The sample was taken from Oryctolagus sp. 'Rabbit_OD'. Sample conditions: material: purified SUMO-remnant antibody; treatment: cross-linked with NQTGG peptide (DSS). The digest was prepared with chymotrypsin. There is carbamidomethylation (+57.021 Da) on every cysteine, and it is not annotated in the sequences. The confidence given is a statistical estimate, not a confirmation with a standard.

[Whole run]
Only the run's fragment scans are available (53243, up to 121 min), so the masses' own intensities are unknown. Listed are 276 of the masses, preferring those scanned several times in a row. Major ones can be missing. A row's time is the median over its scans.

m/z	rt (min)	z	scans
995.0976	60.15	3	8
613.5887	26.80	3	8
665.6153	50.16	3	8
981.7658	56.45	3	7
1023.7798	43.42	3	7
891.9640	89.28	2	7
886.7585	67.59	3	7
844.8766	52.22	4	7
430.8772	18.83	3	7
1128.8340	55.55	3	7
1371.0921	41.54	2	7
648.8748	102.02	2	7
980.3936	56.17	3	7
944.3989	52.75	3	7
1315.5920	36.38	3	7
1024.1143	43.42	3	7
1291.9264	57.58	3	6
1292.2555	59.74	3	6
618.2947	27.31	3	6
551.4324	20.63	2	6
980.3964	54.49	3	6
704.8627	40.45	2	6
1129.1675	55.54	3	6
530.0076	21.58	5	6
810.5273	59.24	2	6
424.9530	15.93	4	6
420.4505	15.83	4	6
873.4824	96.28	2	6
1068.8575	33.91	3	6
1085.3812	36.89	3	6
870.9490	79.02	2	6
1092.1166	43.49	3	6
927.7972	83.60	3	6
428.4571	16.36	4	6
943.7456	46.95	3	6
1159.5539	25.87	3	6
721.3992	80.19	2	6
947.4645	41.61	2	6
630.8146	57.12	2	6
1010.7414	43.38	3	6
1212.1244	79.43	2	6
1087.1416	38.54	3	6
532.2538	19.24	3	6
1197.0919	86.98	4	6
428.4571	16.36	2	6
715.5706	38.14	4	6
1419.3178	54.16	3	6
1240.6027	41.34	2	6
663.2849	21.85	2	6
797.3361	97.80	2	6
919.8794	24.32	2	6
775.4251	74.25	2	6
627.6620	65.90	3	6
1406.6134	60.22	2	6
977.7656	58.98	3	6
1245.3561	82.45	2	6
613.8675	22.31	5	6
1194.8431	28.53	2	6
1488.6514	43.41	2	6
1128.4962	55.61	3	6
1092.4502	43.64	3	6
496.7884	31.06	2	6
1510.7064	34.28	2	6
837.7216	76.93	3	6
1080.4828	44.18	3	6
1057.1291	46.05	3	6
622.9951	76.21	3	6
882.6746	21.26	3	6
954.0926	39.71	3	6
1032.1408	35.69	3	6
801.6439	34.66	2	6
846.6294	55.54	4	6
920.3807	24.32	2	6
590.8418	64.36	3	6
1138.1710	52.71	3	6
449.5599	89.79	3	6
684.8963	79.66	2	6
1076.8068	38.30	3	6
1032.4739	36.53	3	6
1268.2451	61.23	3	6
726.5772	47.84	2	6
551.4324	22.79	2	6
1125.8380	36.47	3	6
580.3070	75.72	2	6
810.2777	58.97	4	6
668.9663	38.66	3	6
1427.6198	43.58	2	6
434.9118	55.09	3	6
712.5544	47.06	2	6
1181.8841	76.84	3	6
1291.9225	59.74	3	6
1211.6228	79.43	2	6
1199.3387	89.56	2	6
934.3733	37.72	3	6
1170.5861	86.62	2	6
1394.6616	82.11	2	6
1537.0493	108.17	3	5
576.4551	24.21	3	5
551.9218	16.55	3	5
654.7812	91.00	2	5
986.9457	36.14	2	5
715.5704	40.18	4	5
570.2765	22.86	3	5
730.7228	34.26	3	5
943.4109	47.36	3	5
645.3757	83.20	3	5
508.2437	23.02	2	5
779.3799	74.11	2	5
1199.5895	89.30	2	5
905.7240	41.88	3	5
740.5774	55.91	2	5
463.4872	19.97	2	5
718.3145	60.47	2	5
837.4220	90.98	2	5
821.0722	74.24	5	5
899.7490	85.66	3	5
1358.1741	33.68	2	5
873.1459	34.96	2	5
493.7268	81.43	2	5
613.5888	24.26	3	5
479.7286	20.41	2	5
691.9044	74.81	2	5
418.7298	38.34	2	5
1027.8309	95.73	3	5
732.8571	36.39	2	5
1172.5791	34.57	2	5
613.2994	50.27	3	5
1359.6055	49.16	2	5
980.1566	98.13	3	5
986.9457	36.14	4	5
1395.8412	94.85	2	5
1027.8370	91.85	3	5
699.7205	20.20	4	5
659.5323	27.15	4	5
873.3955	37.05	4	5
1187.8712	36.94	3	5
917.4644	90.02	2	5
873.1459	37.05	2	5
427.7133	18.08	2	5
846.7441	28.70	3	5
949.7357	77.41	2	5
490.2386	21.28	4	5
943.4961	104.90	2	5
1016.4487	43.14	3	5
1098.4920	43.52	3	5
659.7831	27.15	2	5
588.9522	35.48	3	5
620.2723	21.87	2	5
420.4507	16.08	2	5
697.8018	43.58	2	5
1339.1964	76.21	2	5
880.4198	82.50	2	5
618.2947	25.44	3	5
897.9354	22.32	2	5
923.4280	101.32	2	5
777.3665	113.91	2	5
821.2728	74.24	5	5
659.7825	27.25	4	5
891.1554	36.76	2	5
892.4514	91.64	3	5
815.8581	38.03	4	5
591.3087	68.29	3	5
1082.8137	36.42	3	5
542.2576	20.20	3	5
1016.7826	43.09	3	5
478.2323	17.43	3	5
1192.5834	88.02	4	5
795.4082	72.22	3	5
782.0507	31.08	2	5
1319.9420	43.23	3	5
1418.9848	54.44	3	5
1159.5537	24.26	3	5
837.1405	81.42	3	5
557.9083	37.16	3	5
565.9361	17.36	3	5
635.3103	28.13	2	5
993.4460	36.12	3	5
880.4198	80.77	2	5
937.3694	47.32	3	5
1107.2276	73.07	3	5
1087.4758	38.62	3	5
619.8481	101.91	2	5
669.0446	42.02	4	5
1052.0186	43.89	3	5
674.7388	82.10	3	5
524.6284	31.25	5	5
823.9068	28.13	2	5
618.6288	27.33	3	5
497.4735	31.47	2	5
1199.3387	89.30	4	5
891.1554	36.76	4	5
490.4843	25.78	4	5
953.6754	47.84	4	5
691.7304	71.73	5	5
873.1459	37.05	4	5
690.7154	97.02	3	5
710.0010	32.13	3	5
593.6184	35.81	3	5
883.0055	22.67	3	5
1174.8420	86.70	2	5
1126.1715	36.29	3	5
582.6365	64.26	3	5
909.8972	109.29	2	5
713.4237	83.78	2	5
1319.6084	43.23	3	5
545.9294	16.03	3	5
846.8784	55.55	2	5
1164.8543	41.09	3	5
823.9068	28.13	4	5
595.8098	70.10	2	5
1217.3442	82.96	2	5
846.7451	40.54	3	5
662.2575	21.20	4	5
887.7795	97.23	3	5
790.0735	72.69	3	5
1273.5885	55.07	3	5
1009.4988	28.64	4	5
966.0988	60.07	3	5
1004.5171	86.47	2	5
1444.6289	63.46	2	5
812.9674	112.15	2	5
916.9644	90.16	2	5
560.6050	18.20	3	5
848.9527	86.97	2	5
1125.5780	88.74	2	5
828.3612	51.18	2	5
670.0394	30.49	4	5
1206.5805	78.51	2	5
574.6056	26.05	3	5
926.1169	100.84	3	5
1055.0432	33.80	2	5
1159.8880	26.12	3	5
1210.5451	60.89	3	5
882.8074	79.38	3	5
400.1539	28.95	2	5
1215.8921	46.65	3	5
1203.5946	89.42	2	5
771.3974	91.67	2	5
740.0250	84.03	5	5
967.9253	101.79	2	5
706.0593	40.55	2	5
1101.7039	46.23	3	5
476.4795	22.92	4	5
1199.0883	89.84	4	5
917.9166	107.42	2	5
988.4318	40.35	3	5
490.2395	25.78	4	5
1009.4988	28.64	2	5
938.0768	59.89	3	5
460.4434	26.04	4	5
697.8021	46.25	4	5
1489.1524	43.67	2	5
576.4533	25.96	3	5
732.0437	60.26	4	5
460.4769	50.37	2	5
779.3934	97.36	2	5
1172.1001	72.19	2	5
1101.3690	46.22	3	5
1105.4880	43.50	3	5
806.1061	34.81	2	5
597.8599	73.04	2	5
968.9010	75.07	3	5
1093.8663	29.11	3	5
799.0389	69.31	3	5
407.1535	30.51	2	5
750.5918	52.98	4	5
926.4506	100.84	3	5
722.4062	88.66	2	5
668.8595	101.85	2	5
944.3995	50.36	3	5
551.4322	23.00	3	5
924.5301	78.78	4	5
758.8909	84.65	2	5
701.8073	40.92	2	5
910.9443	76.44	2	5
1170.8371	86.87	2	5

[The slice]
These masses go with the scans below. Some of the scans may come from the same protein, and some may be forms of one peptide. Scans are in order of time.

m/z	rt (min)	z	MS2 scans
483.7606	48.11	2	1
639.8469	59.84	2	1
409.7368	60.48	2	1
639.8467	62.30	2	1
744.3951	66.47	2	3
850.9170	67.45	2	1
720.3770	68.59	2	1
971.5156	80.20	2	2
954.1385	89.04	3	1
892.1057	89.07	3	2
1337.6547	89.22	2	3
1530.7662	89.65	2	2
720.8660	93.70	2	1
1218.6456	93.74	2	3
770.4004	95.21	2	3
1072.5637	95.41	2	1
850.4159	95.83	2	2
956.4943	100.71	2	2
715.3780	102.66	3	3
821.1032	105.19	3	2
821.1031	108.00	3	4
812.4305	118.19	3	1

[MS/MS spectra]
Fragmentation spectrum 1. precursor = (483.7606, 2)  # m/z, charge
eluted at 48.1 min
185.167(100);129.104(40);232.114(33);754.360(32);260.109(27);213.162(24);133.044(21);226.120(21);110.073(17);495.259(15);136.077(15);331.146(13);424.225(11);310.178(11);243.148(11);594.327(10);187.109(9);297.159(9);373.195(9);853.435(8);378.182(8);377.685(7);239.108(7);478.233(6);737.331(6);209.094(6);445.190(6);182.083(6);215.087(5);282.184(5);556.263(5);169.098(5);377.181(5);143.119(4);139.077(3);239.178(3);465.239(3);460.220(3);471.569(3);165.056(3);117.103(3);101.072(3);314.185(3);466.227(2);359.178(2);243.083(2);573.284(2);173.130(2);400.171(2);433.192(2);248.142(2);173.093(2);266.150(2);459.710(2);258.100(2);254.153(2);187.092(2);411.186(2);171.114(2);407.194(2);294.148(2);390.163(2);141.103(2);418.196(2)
Peak labels: y_1 +Y = 182.08, y_2 +K = 310.18, y_3 +N = 424.23, y_4 +A = 495.26, y_5 +V = 594.33, y_6 +C = 754.36, y_6 2+ = 377.69, y_7 +V = 853.44, b_2 +IV = 213.16, b_3 +C = 373.20, y_3-NH3 = 407.19, y_4-NH3 = 478.23, y_6-NH3 = 737.33, a_2 = 185.17, internal VA-CO = 143.12, internal VA = 171.11, internal VC-CO = 232.11, internal NK = 243.15, internal VC = 260.11, internal ANK = 314.19, internal CVA = 331.15, internal VCV = 359.18, internal CVAN = 445.19, imm. C(cam) = 133.04, imm. Y = 136.08
Best match: IVCVANKY
Chance of being right: 0.99
Other possibilities: -
From: Ig kappa-b4 chain C region (P01840, Oryctolagus cuniculus)

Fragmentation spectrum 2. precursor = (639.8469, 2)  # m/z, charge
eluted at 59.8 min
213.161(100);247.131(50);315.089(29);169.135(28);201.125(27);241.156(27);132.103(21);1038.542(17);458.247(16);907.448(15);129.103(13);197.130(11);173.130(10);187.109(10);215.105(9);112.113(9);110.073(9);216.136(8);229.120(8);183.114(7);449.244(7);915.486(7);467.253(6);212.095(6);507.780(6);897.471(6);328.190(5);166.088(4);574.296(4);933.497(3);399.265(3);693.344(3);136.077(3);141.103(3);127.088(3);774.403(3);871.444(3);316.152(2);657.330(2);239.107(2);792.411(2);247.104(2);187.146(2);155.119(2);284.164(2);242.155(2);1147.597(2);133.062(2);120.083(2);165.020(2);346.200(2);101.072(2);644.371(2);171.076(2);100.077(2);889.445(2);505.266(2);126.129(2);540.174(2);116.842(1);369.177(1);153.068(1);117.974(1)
Peak labels: y_1 +L = 132.10, y_2 +D = 247.13, y_3 +V = 346.20, y_10 = 1038.54, b_2 +[+26.0157]-TI = 241.16, b_3 +S = 328.19, b_6 +KTS = 644.37, b_9 +STT = 933.50, b_9 2+ = 467.25, b_11 +VD = 1147.60, b_11 2+ = 574.30, y_2-H2O = 229.12, b_9-H2O = 915.49, b_9-H2O 2+ = 458.25, b_10-H2O 2+ = 507.78, a_1 = 100.08, a_2 = 213.16, internal IS-CO = 173.13, internal IS-H2O = 183.11, internal VD-CO = 187.11, internal IS = 201.13, internal VD = 215.11, internal SK = 216.14, internal TVD = 316.15
Best match: [+26.0157]-TISKTSSTTVDL
Chance of being right: 0.70
Other possibilities: -
From: IgG heavy chain VDJ region (A0A1Y1B9R9, Oryctolagus cuniculus), if the peptide is right

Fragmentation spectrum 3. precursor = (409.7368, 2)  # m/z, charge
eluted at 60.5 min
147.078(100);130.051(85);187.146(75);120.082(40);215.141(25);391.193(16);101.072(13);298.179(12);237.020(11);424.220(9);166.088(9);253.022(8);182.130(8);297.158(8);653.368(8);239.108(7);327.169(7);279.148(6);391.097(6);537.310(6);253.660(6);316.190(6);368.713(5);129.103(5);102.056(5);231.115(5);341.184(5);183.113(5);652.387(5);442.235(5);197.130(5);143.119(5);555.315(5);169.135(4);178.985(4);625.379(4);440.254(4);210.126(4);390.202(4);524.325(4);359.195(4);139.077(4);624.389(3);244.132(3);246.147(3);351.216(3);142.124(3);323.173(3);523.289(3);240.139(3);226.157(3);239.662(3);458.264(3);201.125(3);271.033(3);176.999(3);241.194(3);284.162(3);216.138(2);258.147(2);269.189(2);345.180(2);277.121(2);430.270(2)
Peak labels: y_1 +Q = 147.08, y_2 +V = 246.15, y_4 +SG = 390.20, b_2 +TL = 215.14, b_3 +T = 316.19, y_1-NH3 = 130.05, b_2-H2O = 197.13, b_3-H2O = 298.18, b_6-H2O = 555.32, a_2 = 187.15, internal IS-H2O = 183.11, internal IS = 201.13, internal SGV = 244.13, internal ISG = 258.15, internal TISG = 359.20, imm. Q = 101.07
Best match: TLTISGVQ
Chance of being right: 0.99
Other possibilities: -
From: a variant or close relative of Ig kappa-b4 chain C region (P01840, Oryctolagus cuniculus)

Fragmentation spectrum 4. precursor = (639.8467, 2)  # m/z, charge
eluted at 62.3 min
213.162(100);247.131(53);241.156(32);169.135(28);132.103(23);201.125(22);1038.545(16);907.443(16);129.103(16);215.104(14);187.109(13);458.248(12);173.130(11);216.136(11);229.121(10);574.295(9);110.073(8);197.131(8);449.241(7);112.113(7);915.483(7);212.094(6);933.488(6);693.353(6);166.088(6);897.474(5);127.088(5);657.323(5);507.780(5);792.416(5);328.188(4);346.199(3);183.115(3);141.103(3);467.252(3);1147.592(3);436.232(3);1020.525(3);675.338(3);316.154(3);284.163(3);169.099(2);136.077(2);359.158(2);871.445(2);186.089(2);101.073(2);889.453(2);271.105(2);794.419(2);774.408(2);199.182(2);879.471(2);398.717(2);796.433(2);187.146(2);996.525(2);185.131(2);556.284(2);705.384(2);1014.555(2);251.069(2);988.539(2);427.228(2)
Peak labels: y_1 +L = 132.10, y_2 +D = 247.13, y_3 +V = 346.20, y_10 = 1038.55, b_2 +[+26.0157]-TI = 241.16, b_3 +S = 328.19, b_9 = 933.49, b_9 2+ = 467.25, b_11 +VD = 1147.59, b_11 2+ = 574.30, y_2-H2O = 229.12, y_10-H2O = 1020.53, b_9-H2O = 915.48, b_9-H2O 2+ = 458.25, b_10-H2O = 1014.56, b_10-H2O 2+ = 507.78, a_2 = 213.16, internal IS-CO = 173.13, internal IS-H2O = 183.12, internal VD-CO = 187.11, internal IS = 201.13, internal VD = 215.10, internal SK = 216.14, internal TVD = 316.15
Best match: [+26.0157]-TISKTSSTTVDL
Chance of being right: 0.25
Other possibilities: -
From: IgG heavy chain VDJ region (A0A1Y1B9R9, Oryctolagus cuniculus), if the peptide is right

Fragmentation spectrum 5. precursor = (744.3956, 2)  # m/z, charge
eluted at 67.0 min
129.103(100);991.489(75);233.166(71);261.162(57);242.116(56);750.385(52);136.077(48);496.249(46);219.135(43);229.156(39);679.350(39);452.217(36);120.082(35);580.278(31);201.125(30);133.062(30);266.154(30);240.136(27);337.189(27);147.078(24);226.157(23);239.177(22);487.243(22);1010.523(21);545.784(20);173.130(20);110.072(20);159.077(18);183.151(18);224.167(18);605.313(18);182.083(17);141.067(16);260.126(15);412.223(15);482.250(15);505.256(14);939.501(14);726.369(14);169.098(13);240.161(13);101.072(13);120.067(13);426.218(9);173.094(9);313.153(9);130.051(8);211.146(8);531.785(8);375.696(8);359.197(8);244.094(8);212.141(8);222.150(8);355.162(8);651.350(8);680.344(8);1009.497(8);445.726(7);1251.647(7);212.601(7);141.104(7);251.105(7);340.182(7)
Peak labels: y_1 +T = 120.07, y_2 +V = 219.14, b_2 +IF = 261.16, b_9 = 939.50, y_2-H2O = 201.13, y_4-H2O = 359.20, b_13-H2O = 1251.65, a_2 = 233.17, internal PAA = 240.14, internal TGT-H2O = 242.12, internal TGT = 260.13, internal PPA = 266.15, internal PPAA = 337.19, internal PAAD = 355.16, internal PPAAD = 452.22, internal PPAADQ = 580.28, imm. Q = 101.07, imm. F = 120.08
Best match: IFPPAADQVATGTVT
Chance of being right: 0.90
Other possibilities: -
From: Ig kappa-b4 chain C region (P01840, Oryctolagus cuniculus)

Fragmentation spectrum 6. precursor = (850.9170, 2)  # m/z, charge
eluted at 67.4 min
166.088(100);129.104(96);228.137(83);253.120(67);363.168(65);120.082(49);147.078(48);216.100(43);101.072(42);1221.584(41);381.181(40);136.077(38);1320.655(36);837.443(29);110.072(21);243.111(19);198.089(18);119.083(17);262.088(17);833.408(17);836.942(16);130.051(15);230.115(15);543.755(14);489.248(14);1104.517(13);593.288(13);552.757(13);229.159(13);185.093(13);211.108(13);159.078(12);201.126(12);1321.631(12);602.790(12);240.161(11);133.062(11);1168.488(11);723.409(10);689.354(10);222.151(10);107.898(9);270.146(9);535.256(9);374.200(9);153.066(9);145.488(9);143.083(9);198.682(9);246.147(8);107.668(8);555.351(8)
Peak labels: y_1 +F = 166.09, y_2 +S = 253.12, y_3 +Q = 381.18, b_2 +TC = 262.09, b_4 +KV = 489.25, b_11 = 1221.58, b_12 +V = 1320.66, y_3-H2O = 363.17, b_10-H2O = 1104.52, b_10-H2O 2+ = 552.76, b_11-NH3 2+ = 602.79, imm. Q = 101.07, imm. F = 120.08
Best match: TCKVTQDTTSVVQSF
Chance of being right: 0.90
Other possibilities: -
From: a variant or close relative of Ig kappa-b4 chain C region (P01840, Oryctolagus cuniculus)

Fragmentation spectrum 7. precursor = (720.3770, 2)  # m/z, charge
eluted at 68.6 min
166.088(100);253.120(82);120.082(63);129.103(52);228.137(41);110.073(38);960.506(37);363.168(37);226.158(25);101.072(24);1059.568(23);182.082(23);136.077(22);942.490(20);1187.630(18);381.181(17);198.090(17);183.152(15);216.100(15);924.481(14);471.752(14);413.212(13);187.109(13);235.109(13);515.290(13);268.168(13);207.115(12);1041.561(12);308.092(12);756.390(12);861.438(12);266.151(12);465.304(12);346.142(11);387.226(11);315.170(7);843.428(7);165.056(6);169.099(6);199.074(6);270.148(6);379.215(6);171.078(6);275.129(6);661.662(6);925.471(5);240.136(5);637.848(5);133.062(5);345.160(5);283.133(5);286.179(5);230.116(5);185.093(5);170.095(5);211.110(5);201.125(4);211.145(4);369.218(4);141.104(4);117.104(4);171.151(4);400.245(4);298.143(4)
Compared with scan 6, the neutral mass is about 261.08 Da lighter. Recurring here: that scan's y_1, y_2 and y_3. Moved by the same mass: scan 6's b_11 to 960.51 (b_9 here), b_12 to 1059.57 (b_10 here).
Peak labels: y_1 +F = 166.09, y_2 +S = 253.12, y_3 +Q = 381.18, b_8 = 861.44, b_9 +V = 960.51, b_10 +V = 1059.57, b_11 +Q = 1187.63, y_2-H2O = 235.11, y_3-H2O = 363.17, b_2-NH3 = 211.15, b_7-H2O = 756.39, b_8-H2O = 843.43, b_9-H2O = 942.49, b_9-H2O 2+ = 471.75, b_10-H2O = 1041.56, internal SV-H2O = 169.10, internal SV = 187.11, internal QS-H2O = 198.09, internal VT = 201.13, internal QS = 216.10, internal VQ = 228.14, internal TQ = 230.12, internal SVV-H2O = 268.17, internal SVV = 286.18, internal VQS = 315.17, internal TSVV = 387.23, imm. Q = 101.07, imm. F = 120.08
Best match: KVTQDTTSVVQSF
Chance of being right: 0.90
Other possibilities: -
From: a variant or close relative of Ig kappa-b4 chain C region (P01840, Oryctolagus cuniculus)

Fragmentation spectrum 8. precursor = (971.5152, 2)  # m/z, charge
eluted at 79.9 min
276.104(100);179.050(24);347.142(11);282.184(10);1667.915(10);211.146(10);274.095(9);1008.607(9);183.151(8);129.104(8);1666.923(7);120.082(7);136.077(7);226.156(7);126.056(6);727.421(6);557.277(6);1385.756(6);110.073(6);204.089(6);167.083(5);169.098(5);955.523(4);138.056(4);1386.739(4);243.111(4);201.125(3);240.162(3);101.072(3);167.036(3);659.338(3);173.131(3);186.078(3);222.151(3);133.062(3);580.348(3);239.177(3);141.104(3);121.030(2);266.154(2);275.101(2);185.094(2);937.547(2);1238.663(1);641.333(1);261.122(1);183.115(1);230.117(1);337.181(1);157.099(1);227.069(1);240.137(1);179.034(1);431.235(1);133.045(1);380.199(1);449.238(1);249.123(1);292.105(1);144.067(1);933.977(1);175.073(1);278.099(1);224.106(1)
Peak labels: y_1 +C = 179.05, y_2 +P = 276.10, y_3 +A = 347.14, y_5 +PL = 557.28, b_2 +VT = 201.13, b_7 = 659.34, b_10 +PKA = 955.52, b_13 +PSV = 1238.66, b_14 +F = 1385.76, b_17 +PLA = 1666.92, b_2-H2O = 183.12, b_3-H2O = 282.18, b_7-H2O = 641.33, a_2 = 173.13, internal AP-CO = 141.10, internal PS-CO = 157.10, internal PS-H2O = 167.08, internal AP = 169.10, internal SS = 175.07, internal PL-CO = 183.15, internal PS = 185.09, internal PL = 211.15, internal PK = 226.16, internal PSVF = 431.24, internal PKAPSV = 580.35, imm. Q = 101.07, imm. F = 120.08, imm. C(cam) = 133.05, b_17 isotope = 1667.92
Best match: VTVSSGQPKAPSVFPLAPC
Chance of being right: 0.90
Other possibilities: -
From: Immunoglobulin heavy constant mu (IGHM, G1THZ6, Oryctolagus cuniculus)

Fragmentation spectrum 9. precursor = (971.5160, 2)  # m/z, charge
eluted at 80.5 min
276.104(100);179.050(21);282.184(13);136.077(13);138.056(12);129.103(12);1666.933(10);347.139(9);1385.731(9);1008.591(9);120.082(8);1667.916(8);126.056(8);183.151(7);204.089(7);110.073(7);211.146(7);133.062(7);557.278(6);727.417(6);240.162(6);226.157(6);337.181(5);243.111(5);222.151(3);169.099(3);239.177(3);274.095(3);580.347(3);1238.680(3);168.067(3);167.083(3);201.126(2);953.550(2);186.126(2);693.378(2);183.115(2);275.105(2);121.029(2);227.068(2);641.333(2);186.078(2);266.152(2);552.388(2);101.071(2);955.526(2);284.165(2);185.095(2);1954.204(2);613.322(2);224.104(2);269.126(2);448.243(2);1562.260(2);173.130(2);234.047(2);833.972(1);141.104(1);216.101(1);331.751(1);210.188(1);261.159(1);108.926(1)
Same precursor as scan 8. Shared peaks include scan 8's b_10, b_13, b_14, b_17, y_1, y_2, y_3 and y_5.
Peak labels: y_1 +C = 179.05, y_2 +P = 276.10, y_3 +A = 347.14, y_5 +PL = 557.28, b_2 +VT = 201.13, b_10 = 955.53, b_13 +PSV = 1238.68, b_14 +F = 1385.73, b_14 2+ = 693.38, b_17 +PLA = 1666.93, b_17 2+ = 833.97, b_2-H2O = 183.12, b_3-H2O = 282.18, b_7-H2O = 641.33, a_2 = 173.13, internal AP-CO = 141.10, internal AP = 169.10, internal PL-CO = 183.15, internal PL = 211.15, internal PK = 226.16, internal PSV-H2O = 266.15, internal PSV = 284.17, internal PKAPSV = 580.35, imm. Q = 101.07, imm. F = 120.08
Best match: VTVSSGQPKAPSVFPLAPC
Chance of being right: 0.90
Other possibilities: -
From: Immunoglobulin heavy constant mu (IGHM, G1THZ6, Oryctolagus cuniculus)

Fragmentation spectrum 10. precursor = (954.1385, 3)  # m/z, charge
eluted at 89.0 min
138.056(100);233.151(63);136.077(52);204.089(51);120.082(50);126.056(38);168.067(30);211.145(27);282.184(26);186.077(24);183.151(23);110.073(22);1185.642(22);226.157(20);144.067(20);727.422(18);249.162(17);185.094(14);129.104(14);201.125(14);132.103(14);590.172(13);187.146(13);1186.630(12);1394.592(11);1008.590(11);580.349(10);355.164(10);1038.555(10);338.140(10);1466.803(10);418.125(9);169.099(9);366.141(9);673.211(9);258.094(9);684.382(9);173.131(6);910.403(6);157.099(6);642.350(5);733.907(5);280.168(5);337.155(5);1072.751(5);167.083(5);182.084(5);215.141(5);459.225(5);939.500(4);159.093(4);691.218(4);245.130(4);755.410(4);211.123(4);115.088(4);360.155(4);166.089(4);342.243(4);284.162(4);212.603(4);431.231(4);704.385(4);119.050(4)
Peak labels: y_1 +L = 132.10, y_2 +T = 233.15, y_7 = 704.39, y_13 = 1394.59, b_5 = 459.23, b_7 +PK = 684.38, b_8 +A = 755.41, b_10 +PS = 939.50, b_11 +V = 1038.56, b_12 +F = 1185.64, b_15 +PLA = 1466.80, b_15 2+ = 733.91, y_2-H2O = 215.14, b_2-H2O = 169.10, a_5 = 431.23, internal PLA = 282.18, internal PSV = 284.16, internal SSGQ = 360.16, internal PCC = 418.13, internal PKAPSV = 580.35, internal PCCGD = 590.17, internal PCCGDT = 691.22, imm. F = 120.08
Best match: VSSGQPKAPSVFPLAPCCGDTPSSTVTL
Chance of being right: 0.90
Other possibilities: -
From: Immunoglobulin heavy constant mu (IGHM, G1THZ6, Oryctolagus cuniculus)

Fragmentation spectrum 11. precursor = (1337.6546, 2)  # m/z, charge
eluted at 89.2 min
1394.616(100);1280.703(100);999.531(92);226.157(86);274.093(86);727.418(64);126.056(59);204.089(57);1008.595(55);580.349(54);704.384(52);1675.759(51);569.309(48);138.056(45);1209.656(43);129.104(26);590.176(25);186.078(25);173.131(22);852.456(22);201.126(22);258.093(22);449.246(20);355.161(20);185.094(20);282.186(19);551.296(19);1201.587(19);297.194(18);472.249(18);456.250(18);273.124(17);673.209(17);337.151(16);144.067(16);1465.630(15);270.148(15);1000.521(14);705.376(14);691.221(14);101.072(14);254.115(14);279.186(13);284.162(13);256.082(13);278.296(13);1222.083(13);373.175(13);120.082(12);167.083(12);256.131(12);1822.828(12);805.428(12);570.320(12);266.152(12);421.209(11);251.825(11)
Against scan 10, this peptide measures about 186.10 Da lighter. Recurring here: that scan's y_7 and y_13. Moved by the same mass: that scan's b_5 to 273.12 (b_3 here), b_8 to 569.31 (b_6 here), b_11 to 852.46 (b_9 here), b_12 to 999.53 (b_10 here), b_15 to 1280.70 (b_13 here).
Peak labels: y_7 = 704.38, y_8 +T = 805.43, y_13 = 1394.62, y_14 +A = 1465.63, y_16 +PL = 1675.76, y_17 +F = 1822.83, y_23 2+ = 1201.59, b_3 +SGQ = 273.12, b_6 +PKA = 569.31, b_9 +PSV = 852.46, b_10 +F = 999.53, b_12 +PL = 1209.66, b_13 +A = 1280.70, b_6-H2O = 551.30, internal APS = 256.13, internal PSV-H2O = 266.15, internal PSV = 284.16, internal PKA = 297.19, internal PKAPSV = 580.35, internal PCCGDT = 691.22, imm. Q = 101.07, imm. F = 120.08
Best match: SGQPKAPSVFPLAPCCGDTPSSTVTL
Chance of being right: 0.90
Other possibilities: -
From: Immunoglobulin heavy constant mu (IGHM, G1THZ6, Oryctolagus cuniculus)

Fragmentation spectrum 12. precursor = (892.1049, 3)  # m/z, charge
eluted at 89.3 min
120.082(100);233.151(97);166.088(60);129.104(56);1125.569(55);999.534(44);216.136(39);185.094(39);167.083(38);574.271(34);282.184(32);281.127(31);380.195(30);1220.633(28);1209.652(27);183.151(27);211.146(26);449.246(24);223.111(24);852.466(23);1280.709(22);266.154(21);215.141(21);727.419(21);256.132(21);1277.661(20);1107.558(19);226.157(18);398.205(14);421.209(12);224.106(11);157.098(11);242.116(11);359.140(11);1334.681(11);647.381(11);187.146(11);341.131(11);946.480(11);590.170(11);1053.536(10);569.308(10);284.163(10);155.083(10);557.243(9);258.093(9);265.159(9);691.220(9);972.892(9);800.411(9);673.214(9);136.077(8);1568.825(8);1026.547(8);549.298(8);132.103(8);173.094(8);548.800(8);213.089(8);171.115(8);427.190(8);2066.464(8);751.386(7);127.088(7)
The same neutral mass as scan 11, at another charge and at about the same time. Recurring here: that scan's b_6, b_9, b_10 and b_13.
Peak labels: y_1 +L = 132.10, y_2 +T = 233.15, b_6 = 569.31, b_9 +PSV = 852.47, b_10 +F = 999.53, b_11 2+ +P = 548.80, b_13 +LA = 1280.71, y_2-H2O = 215.14, internal APS = 256.13, internal PSV-H2O = 266.15, internal PLA = 282.18, internal PSV = 284.16, internal PCCGD = 590.17, internal PCCGDT = 691.22, imm. F = 120.08, b_11 2+ isotope = 549.30
Best match: SGQPKAPSVFPLAPCCGDTPSSTVTL
Chance of being right: 0.90
Other possibilities: -
From: Immunoglobulin heavy constant mu (IGHM, G1THZ6, Oryctolagus cuniculus)

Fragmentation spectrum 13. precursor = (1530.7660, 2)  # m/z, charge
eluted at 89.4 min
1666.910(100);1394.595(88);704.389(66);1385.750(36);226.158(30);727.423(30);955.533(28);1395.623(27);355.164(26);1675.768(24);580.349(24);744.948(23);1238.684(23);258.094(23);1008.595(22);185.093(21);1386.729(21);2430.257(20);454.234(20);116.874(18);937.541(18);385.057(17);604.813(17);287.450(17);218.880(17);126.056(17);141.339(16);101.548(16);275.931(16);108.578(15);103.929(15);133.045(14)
Compared with scan 10, this peptide measures about 200.12 Da heavier. Recurring here: that scan's y_7 and y_13. Shifted by that mass: that scan's b_8 to 955.53 (b_10 here), b_11 to 1238.68 (b_13 here), b_12 to 1385.75 (b_14 here), b_15 to 1666.91 (b_17 here).
Peak labels: y_7 = 704.39, y_13 = 1394.60, y_16 +PLA = 1675.77, b_10 = 955.53, b_13 +PSV = 1238.68, b_14 +F = 1385.75, b_17 +PLA = 1666.91, internal PS = 185.09, internal PK = 226.16, internal PC = 258.09, internal PKAPSV = 580.35, imm. C(cam) = 133.05
Best match: VTVSSGQPKAPSVFPLAPCCGDTPSSTVTL
Chance of being right: 0.60
Other possibilities: -
From: Immunoglobulin heavy constant mu (IGHM, G1THZ6, Oryctolagus cuniculus), if the peptide is right

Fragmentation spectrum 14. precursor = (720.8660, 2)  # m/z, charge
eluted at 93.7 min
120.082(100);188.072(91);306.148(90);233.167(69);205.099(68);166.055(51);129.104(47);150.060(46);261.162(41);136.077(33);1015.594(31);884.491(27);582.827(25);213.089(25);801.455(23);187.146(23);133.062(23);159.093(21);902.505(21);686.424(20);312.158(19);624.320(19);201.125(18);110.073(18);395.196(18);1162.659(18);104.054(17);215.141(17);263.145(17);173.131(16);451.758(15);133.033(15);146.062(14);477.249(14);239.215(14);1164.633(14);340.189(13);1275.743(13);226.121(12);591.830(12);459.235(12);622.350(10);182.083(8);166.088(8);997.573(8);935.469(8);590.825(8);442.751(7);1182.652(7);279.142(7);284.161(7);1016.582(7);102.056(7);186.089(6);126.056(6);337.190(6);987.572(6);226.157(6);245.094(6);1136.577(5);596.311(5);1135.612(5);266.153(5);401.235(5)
Peak labels: y_1 +W = 205.10, y_2 +T = 306.15, b_2 +AN = 186.09, b_4 +KY = 477.25, b_5 +F = 624.32, b_8 +PDV = 935.47, b_4-H2O = 459.24, internal PDV = 312.16, imm. F = 120.08, imm. Y = 136.08, imm. W = 159.09
Best match: ANKYFPDVTVTW
Chance of being right: 0.99
Other possibilities: -
From: Ig kappa-b4 chain C region (P01840, Oryctolagus cuniculus)

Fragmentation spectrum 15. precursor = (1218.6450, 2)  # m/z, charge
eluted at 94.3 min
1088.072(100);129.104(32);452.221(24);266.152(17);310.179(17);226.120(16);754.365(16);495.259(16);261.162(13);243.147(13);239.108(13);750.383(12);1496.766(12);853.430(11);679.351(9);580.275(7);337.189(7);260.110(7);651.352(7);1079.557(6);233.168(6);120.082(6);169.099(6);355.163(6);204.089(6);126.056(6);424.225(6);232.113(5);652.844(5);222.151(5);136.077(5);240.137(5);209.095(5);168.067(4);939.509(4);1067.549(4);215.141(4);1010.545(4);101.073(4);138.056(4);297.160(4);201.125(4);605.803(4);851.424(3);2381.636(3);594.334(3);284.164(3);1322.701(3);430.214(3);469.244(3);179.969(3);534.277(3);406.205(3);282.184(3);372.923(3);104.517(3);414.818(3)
Peak labels: y_2 +KY = 310.18, y_3 +N = 424.23, y_4 +A = 495.26, y_5 +V = 594.33, y_6 +C = 754.37, y_7 +V = 853.43, y_9 +TI = 1067.55, y_14 = 1496.77, y_21 2+ = 1088.07, b_2 +IF = 261.16, b_9 = 939.51, b_10 +A = 1010.55, y_21-NH3 2+ = 1079.56, b_2-H2O = 243.15, a_2 = 233.17, internal PA = 169.10, internal TV = 201.13, internal TI = 215.14, internal VC-CO = 232.11, internal PAA = 240.14, internal VC = 260.11, internal PPA = 266.15, internal PPAA = 337.19, internal PAAD = 355.16, internal VCVA = 430.21, internal PPAAD = 452.22, internal PPAADQ = 580.28, imm. Q = 101.07, imm. F = 120.08, imm. Y = 136.08
Best match: IFPPAADQVATGTVTIVCVANKY as its M+1 isotope
Chance of being right: 0.90
Other possibilities: -
From: Ig kappa-b4 chain C region (P01840, Oryctolagus cuniculus)

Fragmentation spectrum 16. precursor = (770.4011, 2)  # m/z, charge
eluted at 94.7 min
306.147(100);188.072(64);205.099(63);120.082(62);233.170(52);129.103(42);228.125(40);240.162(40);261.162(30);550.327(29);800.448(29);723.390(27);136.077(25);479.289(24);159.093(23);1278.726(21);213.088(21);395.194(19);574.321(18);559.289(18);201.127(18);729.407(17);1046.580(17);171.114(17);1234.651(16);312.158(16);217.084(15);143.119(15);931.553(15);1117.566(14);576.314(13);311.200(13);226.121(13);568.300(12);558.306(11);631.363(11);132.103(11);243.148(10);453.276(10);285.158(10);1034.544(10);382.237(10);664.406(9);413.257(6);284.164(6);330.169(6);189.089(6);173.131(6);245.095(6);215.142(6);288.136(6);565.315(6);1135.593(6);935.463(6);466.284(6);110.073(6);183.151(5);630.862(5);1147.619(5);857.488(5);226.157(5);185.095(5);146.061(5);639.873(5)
Compared with scan 14, this peptide measures about 99.07 Da heavier. Recurring here: that scan's y_1 and y_2. Shifted by that mass: scan 14's b_2 to 285.16 (b_3 here), b_4 to 576.31 (b_5 here), b_5 to 723.39 (b_6 here), b_8 to 1034.54 (b_9 here).
Peak labels: y_1 +W = 205.10, y_2 +T = 306.15, b_2 +VA = 171.11, b_3 +N = 285.16, b_4 +K = 413.26, b_5 +Y = 576.31, b_6 +F = 723.39, b_8 +PD = 935.46, b_9 +V = 1034.54, b_10 +T = 1135.59, b_10 2+ = 568.30, b_11 +V = 1234.65, y_2-H2O = 288.14, b_5-H2O = 558.31, b_5-NH3 = 559.29, b_10-H2O = 1117.57, a_2 = 143.12, internal PDV = 312.16, imm. F = 120.08, imm. Y = 136.08, imm. W = 159.09
Best match: VANKYFPDVTVTW
Chance of being right: 0.99
Other possibilities: -
From: Ig kappa-b4 chain C region (P01840, Oryctolagus cuniculus)

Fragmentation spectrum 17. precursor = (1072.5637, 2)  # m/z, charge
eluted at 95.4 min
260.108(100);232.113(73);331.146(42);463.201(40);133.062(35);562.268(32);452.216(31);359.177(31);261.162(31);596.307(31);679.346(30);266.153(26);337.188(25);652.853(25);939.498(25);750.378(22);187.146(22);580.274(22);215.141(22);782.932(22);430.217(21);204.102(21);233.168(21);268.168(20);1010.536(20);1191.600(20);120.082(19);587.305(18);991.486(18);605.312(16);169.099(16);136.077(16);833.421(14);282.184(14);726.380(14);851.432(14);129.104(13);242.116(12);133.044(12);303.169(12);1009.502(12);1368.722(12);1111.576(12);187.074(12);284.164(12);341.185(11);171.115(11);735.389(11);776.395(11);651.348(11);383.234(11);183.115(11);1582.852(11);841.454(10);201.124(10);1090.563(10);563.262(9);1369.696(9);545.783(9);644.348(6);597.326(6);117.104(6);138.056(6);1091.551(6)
Against scan 5, the neutral mass is about 656.34 Da heavier. Recurring here: scan 5's b_2 and b_9. Shifted by that mass: scan 5's y_1 to 776.40 (y_7 here).
Peak labels: y_1 +N = 133.06, y_3 +VA = 303.17, y_4 +C = 463.20, y_5 +V = 562.27, y_7 +TI = 776.40, b_2 +IF = 261.16, b_9 = 939.50, b_10 +A = 1010.54, b_11 +T = 1111.58, b_14 +GTV = 1368.72, b_16 +TI = 1582.85, y_2-NH3 = 187.07, a_2 = 233.17, internal PPA = 266.15, internal CVA = 331.15, internal PPAA = 337.19, internal VCV = 359.18, internal VCVA = 430.22, internal PPAAD = 452.22, internal PPAADQ = 580.27, imm. F = 120.08, imm. C(cam) = 133.04
Best match: IFPPAADQVATGTVTIVCVAN
Chance of being right: 0.90
Other possibilities: -
From: Ig kappa-b4 chain C region (P01840, Oryctolagus cuniculus)

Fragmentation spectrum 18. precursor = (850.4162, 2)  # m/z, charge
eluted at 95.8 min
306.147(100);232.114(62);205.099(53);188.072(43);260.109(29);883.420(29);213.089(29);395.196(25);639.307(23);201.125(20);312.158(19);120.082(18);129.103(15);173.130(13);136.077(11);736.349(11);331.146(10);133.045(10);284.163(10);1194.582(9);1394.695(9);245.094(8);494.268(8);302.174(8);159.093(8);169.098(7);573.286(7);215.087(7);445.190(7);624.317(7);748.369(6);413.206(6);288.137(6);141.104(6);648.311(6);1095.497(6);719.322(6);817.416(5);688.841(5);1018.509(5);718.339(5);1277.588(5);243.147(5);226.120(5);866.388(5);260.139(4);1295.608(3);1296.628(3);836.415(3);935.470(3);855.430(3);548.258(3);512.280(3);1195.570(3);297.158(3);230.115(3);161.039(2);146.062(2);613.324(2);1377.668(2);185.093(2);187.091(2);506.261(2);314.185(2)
Against scan 16, the neutral mass is about 160.03 Da heavier. Recurring here: that scan's y_1 and y_2. Moved by the same mass: that scan's b_2 to 331.15 (b_3 here), b_3 to 445.19 (b_4 here), b_4 to 573.29 (b_5 here), b_5 to 736.35 (b_6 here), b_6 to 883.42 (b_7 here).
Peak labels: y_1 +W = 205.10, y_2 +T = 306.15, y_4 +TV = 506.26, y_7 +PDV = 817.42, b_2 +CV = 260.11, b_3 +A = 331.15, b_4 +N = 445.19, b_5 +K = 573.29, b_6 +Y = 736.35, b_7 +F = 883.42, b_9 +PD = 1095.50, b_9 2+ = 548.26, b_10 +V = 1194.58, b_11 +T = 1295.61, b_11 2+ = 648.31, b_12 +V = 1394.70, b_13 2+ +T = 748.37, y_2-H2O = 288.14, b_6-H2O = 718.34, b_6-NH3 = 719.32, b_7-NH3 = 866.39, b_11-H2O = 1277.59, b_11-H2O 2+ = 639.31, b_12-NH3 = 1377.67, b_12-H2O 2+ = 688.84, a_1 = 133.05, a_2 = 232.11, a_7 = 855.43, internal VT-CO = 173.13, internal PD-CO = 185.09, internal VT = 201.13, internal PD = 213.09, internal NK = 243.15, internal TVT-H2O = 284.16, internal TVT = 302.17, internal PDV = 312.16, internal ANK = 314.19, internal PDVT = 413.21, internal PDVTV = 512.28, internal PDVTVT = 613.32, imm. F = 120.08, imm. Y = 136.08, imm. W = 159.09
Best match: CVANKYFPDVTVTW
Chance of being right: 0.99
Other possibilities: -
From: Ig kappa-b4 chain C region (P01840, Oryctolagus cuniculus)

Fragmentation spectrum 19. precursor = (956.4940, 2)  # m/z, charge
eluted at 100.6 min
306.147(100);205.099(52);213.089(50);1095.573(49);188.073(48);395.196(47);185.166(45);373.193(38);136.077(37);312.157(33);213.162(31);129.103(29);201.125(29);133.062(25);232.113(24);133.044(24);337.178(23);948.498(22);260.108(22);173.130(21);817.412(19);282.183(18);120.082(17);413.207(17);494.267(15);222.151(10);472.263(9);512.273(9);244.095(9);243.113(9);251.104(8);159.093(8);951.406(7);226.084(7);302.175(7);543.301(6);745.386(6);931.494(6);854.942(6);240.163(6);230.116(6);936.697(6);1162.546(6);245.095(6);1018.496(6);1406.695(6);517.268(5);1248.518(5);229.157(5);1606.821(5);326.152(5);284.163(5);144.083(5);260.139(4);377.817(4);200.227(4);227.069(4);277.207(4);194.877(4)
Relative to scan 18, the neutral mass is about 212.16 Da heavier. Shared peaks include scan 18's y_1, y_2 and y_7. Moved by the same mass: scan 18's b_2 to 472.26 (b_4 here), b_3 to 543.30 (b_5 here), b_6 to 948.50 (b_8 here), b_7 to 1095.57 (b_9 here), b_12 to 1606.82 (b_14 here).
Peak labels: y_1 +W = 205.10, y_2 +T = 306.15, y_7 = 817.41, b_2 +IV = 213.16, b_3 +C = 373.19, b_4 +V = 472.26, b_5 +A = 543.30, b_8 +NKY = 948.50, b_9 +F = 1095.57, b_14 = 1606.82, b_13-H2O 2+ = 745.39, a_2 = 185.17, internal VT-CO = 173.13, internal VT = 201.13, internal PD = 213.09, internal VC-CO = 232.11, internal VC = 260.11, internal TVT-H2O = 284.16, internal TVT = 302.18, internal PDV = 312.16, internal PDVT = 413.21, internal PDVTV = 512.27, imm. F = 120.08, imm. C(cam) = 133.04, imm. Y = 136.08, imm. W = 159.09
Best match: IVCVANKYFPDVTVTW
Chance of being right: 0.99
Other possibilities: -
From: Ig kappa-b4 chain C region (P01840, Oryctolagus cuniculus)

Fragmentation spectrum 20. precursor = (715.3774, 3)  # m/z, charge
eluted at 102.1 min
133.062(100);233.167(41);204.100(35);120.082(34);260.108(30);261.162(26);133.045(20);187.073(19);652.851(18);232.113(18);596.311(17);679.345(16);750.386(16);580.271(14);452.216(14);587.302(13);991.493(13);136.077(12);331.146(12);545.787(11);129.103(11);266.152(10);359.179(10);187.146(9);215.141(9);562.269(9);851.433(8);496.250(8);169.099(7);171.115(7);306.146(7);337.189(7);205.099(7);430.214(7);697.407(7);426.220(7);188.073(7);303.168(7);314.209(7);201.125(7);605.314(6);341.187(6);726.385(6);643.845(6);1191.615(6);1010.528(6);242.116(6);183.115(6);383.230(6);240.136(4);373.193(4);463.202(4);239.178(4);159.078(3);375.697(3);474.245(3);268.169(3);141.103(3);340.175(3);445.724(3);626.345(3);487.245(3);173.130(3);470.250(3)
The same neutral mass as scan 17, at another charge, but 7 min later. Shared peaks include scan 17's b_2, b_10, y_1, y_3, y_4 and y_5.
Peak labels: y_1 +N = 133.06, y_2 +A = 204.10, y_3 +V = 303.17, y_4 +C = 463.20, y_5 +V = 562.27, y_18 3+ = 596.31, b_2 +IF = 261.16, b_10 = 1010.53, y_2-NH3 = 187.07, a_2 = 233.17, internal PAA = 240.14, internal PPA = 266.15, internal VTI = 314.21, internal CVA = 331.15, internal PPAA = 337.19, internal VCV = 359.18, internal IVC = 373.19, internal VCVA = 430.21, internal PPAAD = 452.22, internal TIVC = 474.25, imm. F = 120.08, imm. C(cam) = 133.05
Best match: IFPPAADQVATGTVTIVCVAN
Chance of being right: 0.90
Other possibilities: -
From: Ig kappa-b4 chain C region (P01840, Oryctolagus cuniculus)

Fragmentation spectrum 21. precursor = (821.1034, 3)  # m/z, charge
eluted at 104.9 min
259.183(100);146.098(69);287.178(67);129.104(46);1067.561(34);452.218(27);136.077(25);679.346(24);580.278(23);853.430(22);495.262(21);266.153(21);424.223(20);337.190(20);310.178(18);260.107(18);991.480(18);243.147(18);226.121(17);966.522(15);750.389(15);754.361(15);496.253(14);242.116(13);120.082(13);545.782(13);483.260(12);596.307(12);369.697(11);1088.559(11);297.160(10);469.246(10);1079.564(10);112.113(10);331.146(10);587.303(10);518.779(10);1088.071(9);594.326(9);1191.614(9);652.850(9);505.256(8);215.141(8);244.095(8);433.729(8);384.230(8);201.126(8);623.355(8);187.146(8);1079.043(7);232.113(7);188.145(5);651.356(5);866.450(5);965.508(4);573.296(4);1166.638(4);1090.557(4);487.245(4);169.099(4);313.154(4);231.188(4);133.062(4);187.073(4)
Against scan 1, the neutral mass is about 1494.78 Da heavier. The peaks in common include scan 1's y_2, y_3, y_4, y_5, y_6 and y_7.
Peak labels: y_2 +KY = 310.18, y_3 +N = 424.22, y_4 +A = 495.26, y_5 +V = 594.33, y_6 +C = 754.36, y_7 +V = 853.43, y_8 +I = 966.52, y_9 +T = 1067.56, y_10 +V = 1166.64, y_21 2+ = 1088.07, b_2 +[+26.0157]-IF = 287.18, b_3 +P = 384.23, b_6 +PAA = 623.36, b_8 +DQ = 866.45, b_9 +V = 965.51, y_21-H2O 2+ = 1079.04, y_21-NH3 2+ = 1079.56, a_1 = 112.11, a_2 = 259.18, internal PA = 169.10, internal AD = 187.07, internal TI-CO = 187.15, internal TV = 201.13, internal TI = 215.14, internal VC-CO = 232.11, internal NK = 243.15, internal DQ = 244.10, internal VC = 260.11, internal PPA = 266.15, internal CVA = 331.15, internal PPAA = 337.19, internal PPAAD = 452.22, internal PPAADQ = 580.28, imm. F = 120.08, imm. Y = 136.08
Best match: [+26.0157]-IFPPAADQVATGTVTIVCVANKY
Chance of being right: 0.85
Other possibilities: -
From: Ig kappa-b4 chain C region (P01840, Oryctolagus cuniculus)

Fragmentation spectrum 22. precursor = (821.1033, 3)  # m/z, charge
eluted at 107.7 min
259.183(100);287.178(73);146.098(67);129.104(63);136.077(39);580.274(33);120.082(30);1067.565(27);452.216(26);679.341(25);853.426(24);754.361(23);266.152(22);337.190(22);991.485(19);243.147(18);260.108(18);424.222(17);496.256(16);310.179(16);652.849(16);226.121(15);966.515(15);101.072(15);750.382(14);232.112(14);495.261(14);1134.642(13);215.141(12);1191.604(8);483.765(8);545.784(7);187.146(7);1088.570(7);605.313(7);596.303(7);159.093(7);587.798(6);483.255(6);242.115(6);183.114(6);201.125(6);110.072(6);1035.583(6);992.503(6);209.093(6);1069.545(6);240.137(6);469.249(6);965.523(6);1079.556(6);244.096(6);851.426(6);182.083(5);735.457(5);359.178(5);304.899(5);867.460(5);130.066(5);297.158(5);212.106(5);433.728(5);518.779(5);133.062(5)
Peak labels: y_1 +Y = 182.08, y_2 +K = 310.18, y_3 +N = 424.22, y_4 +A = 495.26, y_6 +CV = 754.36, y_7 +V = 853.43, y_8 +I = 966.52, y_8 2+ = 483.77, y_9 +T = 1067.57, b_2 +[+26.0157]-IF = 287.18, b_9 = 965.52, y_21-NH3 2+ = 1079.56, a_2 = 259.18, internal PAA = 240.14, internal PPA = 266.15, internal PPAA = 337.19, internal VCV = 359.18, internal PPAAD = 452.22, internal PPAADQ = 580.27, imm. Q = 101.07, imm. F = 120.08, imm. Y = 136.08
Best match: [+26.0157]-IFPPAADQVATGTVTIVCVANKY
Chance of being right: 0.35
Other possibilities: -
From: Ig kappa-b4 chain C region (P01840, Oryctolagus cuniculus), if the peptide is right

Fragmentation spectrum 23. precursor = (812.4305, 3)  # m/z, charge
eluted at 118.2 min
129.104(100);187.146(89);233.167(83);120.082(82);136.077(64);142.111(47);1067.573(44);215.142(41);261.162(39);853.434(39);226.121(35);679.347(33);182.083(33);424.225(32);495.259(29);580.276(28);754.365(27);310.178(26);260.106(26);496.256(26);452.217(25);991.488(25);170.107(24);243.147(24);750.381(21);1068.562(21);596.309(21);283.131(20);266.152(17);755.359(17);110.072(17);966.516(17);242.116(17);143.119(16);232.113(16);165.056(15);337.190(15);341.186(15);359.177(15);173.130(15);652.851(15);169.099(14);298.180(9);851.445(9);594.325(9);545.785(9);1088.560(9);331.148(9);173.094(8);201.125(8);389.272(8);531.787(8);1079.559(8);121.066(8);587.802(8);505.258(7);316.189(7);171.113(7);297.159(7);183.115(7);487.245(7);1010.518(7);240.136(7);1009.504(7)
Relative to scan 21, this peptide measures about 26.02 Da lighter. Recurring here: that scan's y_2, y_3, y_4, y_5, y_6, y_7, y_8 and y_9. Moved by the same mass: that scan's b_2 to 261.16.
Peak labels: y_1 +Y = 182.08, y_2 +K = 310.18, y_3 +N = 424.23, y_4 +A = 495.26, y_5 +V = 594.33, y_6 +C = 754.37, y_7 +V = 853.43, y_8 +I = 966.52, y_9 +T = 1067.57, b_2 +IF = 261.16, b_10 = 1010.52, y_21-NH3 2+ = 1079.56, b_2-H2O = 243.15, a_2 = 233.17, internal PAA = 240.14, internal PPA = 266.15, internal CVA = 331.15, internal PPAA = 337.19, internal VCV = 359.18, internal PPAAD = 452.22, internal PPAADQ = 580.28, imm. F = 120.08, imm. Y = 136.08
Best match: IFPPAADQVATGTVTIVCVANKY
Chance of being right: 0.99
Other possibilities: -
From: Ig kappa-b4 chain C region (P01840, Oryctolagus cuniculus)

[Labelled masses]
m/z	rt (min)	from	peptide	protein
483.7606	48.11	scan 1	IVCVANKY	Ig kappa-b4 chain C region (P01840)
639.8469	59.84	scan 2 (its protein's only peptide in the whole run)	[+26.0157]-TISKTSSTTVDL (uncertain)	IgG heavy chain VDJ region (A0A1Y1B9R9), if the peptide is right (rests on one peptide)
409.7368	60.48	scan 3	TLTISGVQ	a variant or close relative of Ig kappa-b4 chain C region (P01840)
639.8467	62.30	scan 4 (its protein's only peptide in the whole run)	[+26.0157]-TISKTSSTTVDL (only a guess)	IgG heavy chain VDJ region (A0A1Y1B9R9), if the peptide is right (rests on one peptide)
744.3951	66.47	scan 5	IFPPAADQVATGTVT	Ig kappa-b4 chain C region (P01840)
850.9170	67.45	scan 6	TCKVTQDTTSVVQSF	a variant or close relative of Ig kappa-b4 chain C region (P01840)
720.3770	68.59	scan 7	KVTQDTTSVVQSF	a variant or close relative of Ig kappa-b4 chain C region (P01840)
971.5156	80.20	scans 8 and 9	VTVSSGQPKAPSVFPLAPC	IGHM
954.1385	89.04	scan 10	VSSGQPKAPSVFPLAPCCGDTPSSTVTL	IGHM
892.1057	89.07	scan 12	SGQPKAPSVFPLAPCCGDTPSSTVTL	IGHM
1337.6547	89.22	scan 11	SGQPKAPSVFPLAPCCGDTPSSTVTL	IGHM
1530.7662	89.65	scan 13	VTVSSGQPKAPSVFPLAPCCGDTPSSTVTL (uncertain)	IGHM, if the peptide is right
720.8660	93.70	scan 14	ANKYFPDVTVTW	Ig kappa-b4 chain C region (P01840)
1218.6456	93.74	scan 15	IFPPAADQVATGTVTIVCVANKY as its M+1 isotope	Ig kappa-b4 chain C region (P01840)
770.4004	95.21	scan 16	VANKYFPDVTVTW	Ig kappa-b4 chain C region (P01840)
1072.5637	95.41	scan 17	IFPPAADQVATGTVTIVCVAN	Ig kappa-b4 chain C region (P01840)
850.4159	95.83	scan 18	CVANKYFPDVTVTW	Ig kappa-b4 chain C region (P01840)
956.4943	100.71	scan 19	IVCVANKYFPDVTVTW	Ig kappa-b4 chain C region (P01840)
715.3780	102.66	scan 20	IFPPAADQVATGTVTIVCVAN	Ig kappa-b4 chain C region (P01840)
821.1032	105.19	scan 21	[+26.0157]-IFPPAADQVATGTVTIVCVANKY	Ig kappa-b4 chain C region (P01840)
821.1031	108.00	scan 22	[+26.0157]-IFPPAADQVATGTVTIVCVANKY (only a guess)	Ig kappa-b4 chain C region (P01840), if the peptide is right
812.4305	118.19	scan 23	IFPPAADQVATGTVTIVCVANKY	Ig kappa-b4 chain C region (P01840)

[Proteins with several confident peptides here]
- Scans 1, 3, 5, 6, 7, 14, 15, 16, 17, 18, 19, 20, 21 and 23: 11 peptides of Ig kappa-b4 chain C region (P01840, Oryctolagus cuniculus) or of its close relatives. Scan 22 may belong here too.
- Scans 8, 9, 10, 11 and 12: 3 peptides of Immunoglobulin heavy constant mu (IGHM, G1THZ6, Oryctolagus cuniculus). These scans cover residues 10-39 of its 337 residues. Scan 13 may belong here too.